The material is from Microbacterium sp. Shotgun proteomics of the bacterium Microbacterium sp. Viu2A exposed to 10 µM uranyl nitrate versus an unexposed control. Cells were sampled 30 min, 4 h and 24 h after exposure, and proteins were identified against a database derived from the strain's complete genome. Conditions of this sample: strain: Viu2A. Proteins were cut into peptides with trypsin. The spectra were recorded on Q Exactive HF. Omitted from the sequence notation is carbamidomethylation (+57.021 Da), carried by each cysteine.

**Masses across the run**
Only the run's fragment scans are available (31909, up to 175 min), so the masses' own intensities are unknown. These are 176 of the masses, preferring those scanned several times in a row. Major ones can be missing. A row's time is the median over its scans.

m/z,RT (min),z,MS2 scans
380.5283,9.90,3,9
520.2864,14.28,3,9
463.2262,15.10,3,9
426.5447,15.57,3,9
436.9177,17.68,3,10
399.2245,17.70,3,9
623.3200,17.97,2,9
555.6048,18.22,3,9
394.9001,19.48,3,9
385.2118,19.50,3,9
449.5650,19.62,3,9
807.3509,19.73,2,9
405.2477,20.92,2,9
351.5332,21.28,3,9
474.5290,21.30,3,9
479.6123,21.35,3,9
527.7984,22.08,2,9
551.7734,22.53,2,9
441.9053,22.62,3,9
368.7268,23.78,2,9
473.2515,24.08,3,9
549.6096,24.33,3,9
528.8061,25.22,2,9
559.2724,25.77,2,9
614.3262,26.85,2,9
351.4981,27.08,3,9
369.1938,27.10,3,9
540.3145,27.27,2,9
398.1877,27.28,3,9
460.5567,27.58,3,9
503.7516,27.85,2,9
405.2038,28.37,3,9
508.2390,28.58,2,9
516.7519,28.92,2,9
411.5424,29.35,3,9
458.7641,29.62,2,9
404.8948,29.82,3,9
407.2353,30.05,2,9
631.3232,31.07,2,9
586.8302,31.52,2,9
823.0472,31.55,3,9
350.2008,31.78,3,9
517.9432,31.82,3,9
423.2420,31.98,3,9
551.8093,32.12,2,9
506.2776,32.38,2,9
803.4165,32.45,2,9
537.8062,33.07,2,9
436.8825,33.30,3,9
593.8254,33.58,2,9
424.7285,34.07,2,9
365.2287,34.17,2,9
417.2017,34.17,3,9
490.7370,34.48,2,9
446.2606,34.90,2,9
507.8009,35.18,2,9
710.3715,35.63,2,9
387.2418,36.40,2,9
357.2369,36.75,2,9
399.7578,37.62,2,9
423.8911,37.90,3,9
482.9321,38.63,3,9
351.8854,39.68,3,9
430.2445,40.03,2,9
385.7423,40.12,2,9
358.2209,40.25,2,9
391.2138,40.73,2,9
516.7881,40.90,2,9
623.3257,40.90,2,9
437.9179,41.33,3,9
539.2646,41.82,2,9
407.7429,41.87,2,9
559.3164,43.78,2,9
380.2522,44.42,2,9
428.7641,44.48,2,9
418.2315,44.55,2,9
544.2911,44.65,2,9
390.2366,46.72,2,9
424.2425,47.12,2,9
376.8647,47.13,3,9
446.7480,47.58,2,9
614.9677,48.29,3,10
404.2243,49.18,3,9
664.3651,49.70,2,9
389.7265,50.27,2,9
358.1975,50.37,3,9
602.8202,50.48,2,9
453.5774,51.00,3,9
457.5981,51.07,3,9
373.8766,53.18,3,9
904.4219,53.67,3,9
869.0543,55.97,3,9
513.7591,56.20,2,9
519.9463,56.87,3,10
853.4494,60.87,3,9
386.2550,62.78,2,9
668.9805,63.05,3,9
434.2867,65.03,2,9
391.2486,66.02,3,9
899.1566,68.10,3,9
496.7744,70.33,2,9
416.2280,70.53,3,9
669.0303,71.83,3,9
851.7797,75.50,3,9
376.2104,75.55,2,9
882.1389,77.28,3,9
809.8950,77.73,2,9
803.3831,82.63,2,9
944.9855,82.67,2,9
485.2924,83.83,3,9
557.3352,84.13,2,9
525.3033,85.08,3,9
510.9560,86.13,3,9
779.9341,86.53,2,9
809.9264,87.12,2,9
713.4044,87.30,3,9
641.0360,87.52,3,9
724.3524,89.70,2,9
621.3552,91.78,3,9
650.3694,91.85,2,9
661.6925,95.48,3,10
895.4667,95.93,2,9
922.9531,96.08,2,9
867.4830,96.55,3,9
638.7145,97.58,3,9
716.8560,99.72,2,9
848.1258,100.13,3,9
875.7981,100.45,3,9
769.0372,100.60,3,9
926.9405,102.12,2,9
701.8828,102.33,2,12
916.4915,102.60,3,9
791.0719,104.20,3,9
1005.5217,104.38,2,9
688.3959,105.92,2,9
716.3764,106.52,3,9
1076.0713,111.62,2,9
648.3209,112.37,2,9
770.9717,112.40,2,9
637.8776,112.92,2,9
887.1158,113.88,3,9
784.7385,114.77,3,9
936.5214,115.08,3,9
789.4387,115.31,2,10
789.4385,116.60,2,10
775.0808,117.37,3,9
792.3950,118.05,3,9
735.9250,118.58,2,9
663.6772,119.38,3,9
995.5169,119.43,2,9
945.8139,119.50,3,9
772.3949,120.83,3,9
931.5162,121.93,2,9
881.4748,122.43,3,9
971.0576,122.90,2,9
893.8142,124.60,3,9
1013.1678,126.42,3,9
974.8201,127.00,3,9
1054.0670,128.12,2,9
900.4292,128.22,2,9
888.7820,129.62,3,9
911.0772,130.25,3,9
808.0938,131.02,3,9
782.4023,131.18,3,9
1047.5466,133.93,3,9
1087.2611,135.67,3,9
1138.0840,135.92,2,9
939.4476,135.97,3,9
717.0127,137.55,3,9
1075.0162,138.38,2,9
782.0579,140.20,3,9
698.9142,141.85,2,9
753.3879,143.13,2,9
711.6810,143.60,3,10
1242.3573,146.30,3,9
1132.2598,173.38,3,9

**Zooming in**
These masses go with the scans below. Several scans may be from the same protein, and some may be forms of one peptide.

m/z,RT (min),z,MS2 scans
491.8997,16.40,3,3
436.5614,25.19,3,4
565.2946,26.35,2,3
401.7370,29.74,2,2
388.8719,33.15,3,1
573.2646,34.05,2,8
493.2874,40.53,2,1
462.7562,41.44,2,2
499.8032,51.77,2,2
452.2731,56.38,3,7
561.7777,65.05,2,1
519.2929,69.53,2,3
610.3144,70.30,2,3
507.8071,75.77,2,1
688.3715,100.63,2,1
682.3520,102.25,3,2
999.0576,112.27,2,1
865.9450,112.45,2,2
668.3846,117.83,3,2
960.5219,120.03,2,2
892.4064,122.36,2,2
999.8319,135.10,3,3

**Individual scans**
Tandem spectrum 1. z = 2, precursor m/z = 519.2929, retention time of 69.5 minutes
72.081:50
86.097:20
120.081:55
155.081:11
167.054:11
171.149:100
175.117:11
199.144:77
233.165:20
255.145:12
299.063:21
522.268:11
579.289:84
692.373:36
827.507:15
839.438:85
Best match: VVFLGSYPR (confidence 0.99)
Protein: Prephenate dehydratase (pheA, A0ACD4B4W1, Microbacterium maritypicum)
Ions assigned: 175.12 -> y1; 522.27 -> y4; 579.29 -> y5; 692.37 -> y6; 839.44 -> y7; 199.14 -> b2; 255.15 -> y2-NH3; 171.15 -> a2; 72.08 -> immonium V; 86.10 -> immonium L/I; 120.08 -> immonium F

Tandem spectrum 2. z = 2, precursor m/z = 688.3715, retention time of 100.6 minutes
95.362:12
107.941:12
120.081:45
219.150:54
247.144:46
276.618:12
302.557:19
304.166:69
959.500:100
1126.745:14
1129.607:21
Best match: FVGLPTWEAISR (confidence 0.85)
Protein: Coenzyme A biosynthesis bifunctional protein CoaBC (coaBC, A0AAD3X4M1, Microbacterium maritypicum)
Ions assigned: 959.50 -> y8; 1129.61 -> y10; 247.14 -> b2; 304.17 -> b3; 219.15 -> a2; 120.08 -> immonium F

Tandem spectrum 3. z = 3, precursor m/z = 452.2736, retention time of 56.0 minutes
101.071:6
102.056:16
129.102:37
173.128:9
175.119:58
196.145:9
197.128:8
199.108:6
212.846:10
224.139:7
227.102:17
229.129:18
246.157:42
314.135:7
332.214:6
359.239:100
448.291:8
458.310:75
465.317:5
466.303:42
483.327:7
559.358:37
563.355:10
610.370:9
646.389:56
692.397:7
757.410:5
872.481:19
Best match: QLKLPESTVIAR (confidence 0.99)
Protein: Beta-ketoacyl-[acyl-carrier-protein] synthase III (F6W70_09190, A0A4Y4B9M6, Microbacterium maritypicum)
Ions assigned: 175.12 -> y1; 246.16 -> y2; 359.24 -> y3; 458.31 -> y4; 559.36 -> y5; 646.39 -> y6; 872.48 -> y8; 483.33 -> b4; 229.13 -> y2-NH3; 757.41 -> y7-H2O; 224.14 -> b2-H2O; 465.32 -> b4-H2O; 466.30 -> b4-NH3; 563.36 -> b5-NH3; 692.40 -> b6-NH3; 101.07 -> a1; 199.11 -> int. PE-CO; 227.10 -> int. PE; 314.14 -> int. PES; 102.06 -> immonium E

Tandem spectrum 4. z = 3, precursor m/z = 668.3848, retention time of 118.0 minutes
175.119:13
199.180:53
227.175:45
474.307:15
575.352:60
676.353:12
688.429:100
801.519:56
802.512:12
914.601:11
Best match: LLAEGSTGSATTLIITSLVR (confidence 0.90)
Protein: ATP synthase subunit delta (atpH, A0AAD3ZZS2, Microbacterium maritypicum)
Ions assigned: 175.12 -> y1; 474.31 -> y4; 575.35 -> y5; 688.43 -> y6; 801.52 -> y7; 914.60 -> y8; 227.18 -> b2; 199.18 -> a2

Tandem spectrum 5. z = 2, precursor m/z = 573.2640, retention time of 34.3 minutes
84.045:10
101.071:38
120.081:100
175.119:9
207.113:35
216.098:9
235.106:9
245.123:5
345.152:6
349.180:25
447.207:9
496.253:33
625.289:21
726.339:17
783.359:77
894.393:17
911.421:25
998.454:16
Best match: FSQGTEFSSR (confidence 0.99)
Protein: DsbA family protein (NMQ05_14485, A0ACD4B497, Microbacterium maritypicum)
Ions assigned: 175.12 -> y1; 349.18 -> y3; 496.25 -> y4; 625.29 -> y5; 726.34 -> y6; 783.36 -> y7; 911.42 -> y8; 998.45 -> y9; 235.11 -> b2; 245.12 -> y2-NH3; 894.39 -> y8-NH3; 447.21 -> y8-H2O 2+; 345.15 -> b3-H2O; 207.11 -> a2; 216.10 -> int. SQ; 84.05 -> immonium E-H2O; 101.07 -> immonium Q; 120.08 -> immonium F

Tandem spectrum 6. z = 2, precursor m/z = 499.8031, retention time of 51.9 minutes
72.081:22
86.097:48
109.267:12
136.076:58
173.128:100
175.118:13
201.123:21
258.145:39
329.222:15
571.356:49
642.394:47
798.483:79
Best match: SLGVAPVTVR (confidence 0.99)
Protein: GntR family transcriptional regulator (NMQ05_15390, A0ACD4B4X4, Microbacterium maritypicum)
Ions assigned: 175.12 -> y1; 571.36 -> y5; 642.39 -> y6; 798.48 -> y8; 201.12 -> b2; 258.15 -> b3; 173.13 -> a2; 72.08 -> immonium V; 86.10 -> immonium L/I

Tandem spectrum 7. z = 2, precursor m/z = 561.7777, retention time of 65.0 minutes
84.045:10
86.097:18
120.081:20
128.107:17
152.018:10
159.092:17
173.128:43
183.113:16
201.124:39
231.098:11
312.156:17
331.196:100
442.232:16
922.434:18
Best match: VTEFWEPSK (confidence 0.90)
Protein: Pyridoxamine 5'-phosphate oxidase family protein (PWF71_09860, A0AAJ5V905, Microbacterium maritypicum)
Ions assigned: 331.20 -> y3; 922.43 -> y7; 201.12 -> b2; 442.23 -> y4-H2O; 183.11 -> b2-H2O; 312.16 -> b3-H2O; 173.13 -> a2; 231.10 -> int. TE; 84.05 -> immonium E-H2O; 120.08 -> immonium F; 159.09 -> immonium W

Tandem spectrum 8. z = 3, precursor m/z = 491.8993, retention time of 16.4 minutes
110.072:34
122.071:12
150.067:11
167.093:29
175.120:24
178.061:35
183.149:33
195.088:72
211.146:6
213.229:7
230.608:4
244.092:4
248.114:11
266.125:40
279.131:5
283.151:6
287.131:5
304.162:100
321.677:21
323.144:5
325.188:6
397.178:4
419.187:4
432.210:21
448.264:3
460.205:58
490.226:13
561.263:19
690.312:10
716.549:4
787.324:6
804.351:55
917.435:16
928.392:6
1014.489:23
Best match: GHAGHPLNEAADER (confidence 0.99)
Protein: Ribonuclease H (rnhA, A0AAJ6ARC2, Microbacterium maritypicum)
Ions assigned: 175.12 -> y1; 304.16 -> y2; 419.19 -> y3; 490.23 -> y4; 561.26 -> y5; 690.31 -> y6; 804.35 -> y7; 917.44 -> y8; 1014.49 -> y9; 195.09 -> b2; 266.13 -> b3; 323.14 -> b4; 460.21 -> b5; 230.61 -> b5 2+; 279.13 -> b6 2+; 287.13 -> y2-NH3; 787.32 -> y7-NH3; 248.11 -> b3-H2O; 167.09 -> a2; 432.21 -> a5; 183.15 -> int. PL-CO; 211.15 -> int. PL; 244.09 -> int. NE; 325.19 -> int. PLN; 110.07 -> immonium H

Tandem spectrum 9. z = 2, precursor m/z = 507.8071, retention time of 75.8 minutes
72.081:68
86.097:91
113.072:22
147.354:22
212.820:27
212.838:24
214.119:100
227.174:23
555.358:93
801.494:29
Best match: VNFVLVAPR (confidence 0.90)
Protein: Prephenate dehydratase (pheA, A0ACD4B4W1, Microbacterium maritypicum)
Ions assigned: 555.36 -> y5; 801.49 -> y7; 214.12 -> b2; 72.08 -> immonium V; 86.10 -> immonium L/I

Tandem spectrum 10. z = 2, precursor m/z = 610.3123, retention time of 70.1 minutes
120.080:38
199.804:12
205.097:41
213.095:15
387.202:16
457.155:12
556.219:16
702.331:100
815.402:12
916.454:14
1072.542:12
Best match: FGVTIPDDEVK (confidence 0.99)
Protein: Acyl carrier protein (NMQ05_08230, A0ACD4BAD9, Microbacterium maritypicum)
Ions assigned: 702.33 -> y6; 815.40 -> y7; 916.45 -> y8; 1072.54 -> y10; 205.10 -> b2; 387.20 -> b4-H2O; 457.16 -> int. PDDE; 556.22 -> int. PDDEV; 120.08 -> immonium F

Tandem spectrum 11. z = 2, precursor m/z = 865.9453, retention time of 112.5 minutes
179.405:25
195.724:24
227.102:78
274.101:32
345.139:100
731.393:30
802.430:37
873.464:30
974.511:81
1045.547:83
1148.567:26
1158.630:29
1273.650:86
Best match: GTDAIDLATAAAAEAIEK (confidence 0.99)
Protein: Beta-ketoacyl-[acyl-carrier-protein] synthase III (F6W70_09190, A0A4Y4B9M6, Microbacterium maritypicum)
Ions assigned: 731.39 -> y7; 802.43 -> y8; 873.46 -> y9; 974.51 -> y10; 1045.55 -> y11; 1158.63 -> y12; 1273.65 -> y13; 274.10 -> b3; 345.14 -> b4

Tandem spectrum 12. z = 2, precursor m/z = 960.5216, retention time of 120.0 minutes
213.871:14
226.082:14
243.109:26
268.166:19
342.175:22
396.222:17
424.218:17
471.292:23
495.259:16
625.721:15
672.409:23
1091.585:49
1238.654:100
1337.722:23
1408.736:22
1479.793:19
Best match: QNVVAAVFGGFSAGAQGVLK (confidence 0.90)
Protein: ATP synthase subunit delta (atpH, A0AAD3ZZS2, Microbacterium maritypicum)
Ions assigned: 672.41 -> y7; 1091.59 -> y12; 1238.65 -> y13; 1337.72 -> y14; 1479.79 -> y16; 243.11 -> b2; 342.18 -> b3; 226.08 -> b2-NH3; 424.22 -> b4-NH3; 495.26 -> b5-NH3

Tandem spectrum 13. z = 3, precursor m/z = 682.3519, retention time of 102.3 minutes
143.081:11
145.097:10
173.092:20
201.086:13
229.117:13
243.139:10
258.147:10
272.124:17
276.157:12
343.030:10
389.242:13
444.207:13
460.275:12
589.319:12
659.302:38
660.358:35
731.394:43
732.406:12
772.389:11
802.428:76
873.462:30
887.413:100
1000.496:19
Against scan 11, this peptide measures about 314.16 Da heavier. The peaks in common include scan 11's y7, y8 and y9. Shifted by that mass: that scan's b4 to 659.30 (b7 here).
Best match: ADKGTDAIDLATAAAAEAIEK (confidence 0.99)
Protein: Beta-ketoacyl-[acyl-carrier-protein] synthase III (F6W70_09190, A0A4Y4B9M6, Microbacterium maritypicum)
Ions assigned: 276.16 -> y2; 389.24 -> y3; 460.28 -> y4; 589.32 -> y5; 660.36 -> y6; 731.39 -> y7; 802.43 -> y8; 873.46 -> y9; 659.30 -> b7; 772.39 -> b8; 887.41 -> b9; 444.21 -> b9 2+; 1000.50 -> b10; 258.15 -> y2-H2O; 143.08 -> int. AA; 145.10 -> int. AT-CO; 173.09 -> int. AT; 201.09 -> int. AE; 229.12 -> int. ID; 272.12 -> int. AAE

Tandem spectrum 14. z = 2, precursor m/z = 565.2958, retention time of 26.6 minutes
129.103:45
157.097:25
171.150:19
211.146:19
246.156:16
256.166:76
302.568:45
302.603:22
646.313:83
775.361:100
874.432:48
Best match: GVVVESGTPER (confidence 0.90)
Protein: ABC transporter ATP-binding protein (F6W70_01135, A0AAD3X2K3, Microbacterium maritypicum)
Ions assigned: 646.31 -> y6; 775.36 -> y7; 874.43 -> y8; 157.10 -> b2; 256.17 -> b3; 129.10 -> a2

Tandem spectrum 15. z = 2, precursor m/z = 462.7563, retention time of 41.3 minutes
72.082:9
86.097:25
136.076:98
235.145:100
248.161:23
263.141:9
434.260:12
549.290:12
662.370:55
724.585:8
Best match: YVIDSVTK (confidence 0.99)
Protein: Ribonuclease H (rnhA, A0AAJ6ARC2, Microbacterium maritypicum)
Ions assigned: 248.16 -> y2; 434.26 -> y4; 549.29 -> y5; 662.37 -> y6; 263.14 -> b2; 235.15 -> a2; 72.08 -> immonium V; 86.10 -> immonium L/I; 136.08 -> immonium Y

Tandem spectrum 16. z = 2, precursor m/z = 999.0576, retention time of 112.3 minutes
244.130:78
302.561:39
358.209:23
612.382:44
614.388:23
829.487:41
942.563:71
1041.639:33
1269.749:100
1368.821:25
Best match: SGVAADQVDLVIVATISNPK (confidence 0.90)
Protein: Beta-ketoacyl-[acyl-carrier-protein] synthase III (F6W70_09190, A0A4Y4B9M6, Microbacterium maritypicum)
Ions assigned: 358.21 -> y3; 829.49 -> y8; 942.56 -> y9; 1041.64 -> y10; 1269.75 -> y12; 1368.82 -> y13; 244.13 -> b3

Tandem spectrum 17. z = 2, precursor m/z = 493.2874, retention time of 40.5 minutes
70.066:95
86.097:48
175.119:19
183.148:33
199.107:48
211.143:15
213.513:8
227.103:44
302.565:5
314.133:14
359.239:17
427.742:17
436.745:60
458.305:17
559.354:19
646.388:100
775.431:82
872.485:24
Relative to scan 3, this peptide measures about 369.24 Da lighter. The peaks in common include scan 3's y1, y3, y4, y5, y6 and y8.
Best match: LPESTVIAR (confidence 0.99)
Protein: Beta-ketoacyl-[acyl-carrier-protein] synthase III (F6W70_09190, A0A4Y4B9M6, Microbacterium maritypicum)
Ions assigned: 175.12 -> y1; 359.24 -> y3; 458.31 -> y4; 559.35 -> y5; 646.39 -> y6; 775.43 -> y7; 872.49 -> y8; 436.75 -> y8 2+; 211.14 -> b2; 427.74 -> y8-H2O 2+; 183.15 -> a2; 199.11 -> int. PE-CO; 227.10 -> int. PE; 314.13 -> int. PES; 70.07 -> immonium P; 86.10 -> immonium L/I

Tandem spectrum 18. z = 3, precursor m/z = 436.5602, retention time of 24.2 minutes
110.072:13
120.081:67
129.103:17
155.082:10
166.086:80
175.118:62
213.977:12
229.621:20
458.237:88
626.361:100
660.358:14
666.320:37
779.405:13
Best match: AAIHSGELAPGER (confidence 0.90)
Protein: GntR family transcriptional regulator (NMQ05_00865, A0ACD4B6S4, Microbacterium maritypicum)
Ions assigned: 175.12 -> y1; 458.24 -> y4; 229.62 -> y4 2+; 666.32 -> b7; 779.41 -> b8; 155.08 -> int. PG; 110.07 -> immonium H

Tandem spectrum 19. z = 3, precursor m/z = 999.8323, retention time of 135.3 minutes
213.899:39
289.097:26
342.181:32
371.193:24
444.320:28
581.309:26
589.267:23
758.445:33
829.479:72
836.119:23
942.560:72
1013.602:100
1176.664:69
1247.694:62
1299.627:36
Best match: VGANPAAAYDINAACAGYAYAIAQADALIK (confidence 0.90)
Protein: Beta-ketoacyl-[acyl-carrier-protein] synthase III (F6W70_09190, A0A4Y4B9M6, Microbacterium maritypicum)
Ions assigned: 444.32 -> y4; 758.45 -> y7; 829.48 -> y8; 942.56 -> y9; 1013.60 -> y10; 1176.66 -> y11; 1247.69 -> y12; 342.18 -> b4; 581.31 -> b7; 1299.63 -> b14; 289.10 -> int. CAG; 371.19 -> int. ADAL; 589.27 -> int. PAAAYD

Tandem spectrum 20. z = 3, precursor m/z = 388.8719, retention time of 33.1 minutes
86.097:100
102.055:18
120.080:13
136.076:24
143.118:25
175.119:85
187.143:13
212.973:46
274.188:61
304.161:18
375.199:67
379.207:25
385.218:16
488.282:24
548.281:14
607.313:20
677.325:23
Best match: LRDYELAER (confidence 0.99)
Protein: GntR family transcriptional regulator (F6W70_13005, A0AAD3X131, Microbacterium maritypicum)
Ions assigned: 175.12 -> y1; 304.16 -> y2; 375.20 -> y3; 488.28 -> y4; 385.22 -> b3; 548.28 -> b4; 677.33 -> b5; 86.10 -> immonium L/I; 102.06 -> immonium E; 136.08 -> immonium Y

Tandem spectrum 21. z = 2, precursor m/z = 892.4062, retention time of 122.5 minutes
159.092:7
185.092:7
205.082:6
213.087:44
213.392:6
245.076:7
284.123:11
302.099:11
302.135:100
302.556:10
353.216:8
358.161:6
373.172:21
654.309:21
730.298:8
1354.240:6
Best match: ADDELWVADDPLAAPDA (confidence 0.90)
Protein: DNA helicase (MLI01_01330, A0A4Y4B0K4, Microbacterium maritypicum)
Ions assigned: 205.08 -> y2; 302.14 -> y3; 373.17 -> y4; 302.10 -> b3; 730.30 -> b6; 284.12 -> y3-H2O; 185.09 -> int. DP-CO; 213.09 -> int. DP; 245.08 -> int. DE; 353.22 -> int. PLAA; 358.16 -> int. DEL; 159.09 -> immonium W

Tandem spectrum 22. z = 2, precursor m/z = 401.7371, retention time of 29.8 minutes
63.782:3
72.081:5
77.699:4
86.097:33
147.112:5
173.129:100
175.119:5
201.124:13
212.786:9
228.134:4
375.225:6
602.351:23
Best match: SIAGVVEK (confidence 0.90)
Protein: Lysine--tRNA ligase (lysS, A0ACD4B866, Microbacterium maritypicum)
Ions assigned: 147.11 -> y1; 375.23 -> y3; 602.35 -> y6; 201.12 -> b2; 173.13 -> a2; 228.13 -> int. AGV; 72.08 -> immonium V; 86.10 -> immonium L/I

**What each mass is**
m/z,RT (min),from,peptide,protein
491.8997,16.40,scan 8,GHAGHPLNEAADER,rnhA
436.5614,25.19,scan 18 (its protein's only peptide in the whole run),AAIHSGELAPGER,GntR family transcriptional regulator (A0ACD4B6S4) (rests on one peptide)
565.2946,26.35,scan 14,GVVVESGTPER,ABC transporter ATP-binding protein (A0AAD3X2K3)
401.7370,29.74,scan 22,SIAGVVEK,lysS
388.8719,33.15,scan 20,LRDYELAER,GntR family transcriptional regulator (A0AAD3X131)
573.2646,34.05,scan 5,FSQGTEFSSR,DsbA family protein (A0ACD4B497)
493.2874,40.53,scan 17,LPESTVIAR,Beta-ketoacyl-[acyl-carrier-protein] synthase III (A0A4Y4B9M6)
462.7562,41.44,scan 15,YVIDSVTK,rnhA
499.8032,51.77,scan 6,SLGVAPVTVR,GntR family transcriptional regulator (A0ACD4B4X4)
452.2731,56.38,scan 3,QLKLPESTVIAR,Beta-ketoacyl-[acyl-carrier-protein] synthase III (A0A4Y4B9M6)
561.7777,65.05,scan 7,VTEFWEPSK,Pyridoxamine 5'-phosphate oxidase family protein (A0AAJ5V905)
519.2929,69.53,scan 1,VVFLGSYPR,pheA
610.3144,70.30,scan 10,FGVTIPDDEVK,Acyl carrier protein (A0ACD4BAD9)
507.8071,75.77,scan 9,VNFVLVAPR,pheA
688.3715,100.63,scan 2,FVGLPTWEAISR,coaBC
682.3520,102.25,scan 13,ADKGTDAIDLATAAAAEAIEK,Beta-ketoacyl-[acyl-carrier-protein] synthase III (A0A4Y4B9M6)
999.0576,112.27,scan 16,SGVAADQVDLVIVATISNPK,Beta-ketoacyl-[acyl-carrier-protein] synthase III (A0A4Y4B9M6)
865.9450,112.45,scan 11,GTDAIDLATAAAAEAIEK,Beta-ketoacyl-[acyl-carrier-protein] synthase III (A0A4Y4B9M6)
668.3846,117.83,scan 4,LLAEGSTGSATTLIITSLVR,atpH
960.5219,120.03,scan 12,QNVVAAVFGGFSAGAQGVLK,atpH
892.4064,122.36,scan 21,ADDELWVADDPLAAPDA,DNA helicase (A0A4Y4B0K4)
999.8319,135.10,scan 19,VGANPAAAYDINAACAGYAYAIAQADALIK,Beta-ketoacyl-[acyl-carrier-protein] synthase III (A0A4Y4B9M6)

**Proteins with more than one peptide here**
- Scans 1 and 9: 2 peptides of Prephenate dehydratase (pheA, A0ACD4B4W1, Microbacterium maritypicum). These scans cover residues 88-96 and 271-279 of its 313 residues.
- Scans 3, 11, 13, 16, 17 and 19: 6 peptides of Beta-ketoacyl-[acyl-carrier-protein] synthase III (F6W70_09190, A0A4Y4B9M6, Microbacterium maritypicum). These scans cover residues 56-96, 109-138 and 271-282 of its 333 residues.
- Scans 4 and 12: 2 peptides of ATP synthase subunit delta (atpH, A0AAD3ZZS2, Microbacterium maritypicum). These scans cover residues 58-77 and 149-168 of its 263 residues.
- Scans 8 and 15: 2 peptides of Ribonuclease H (rnhA, A0AAJ6ARC2, Microbacterium maritypicum). These scans cover residues 69-76 and 119-132 of its 260 residues.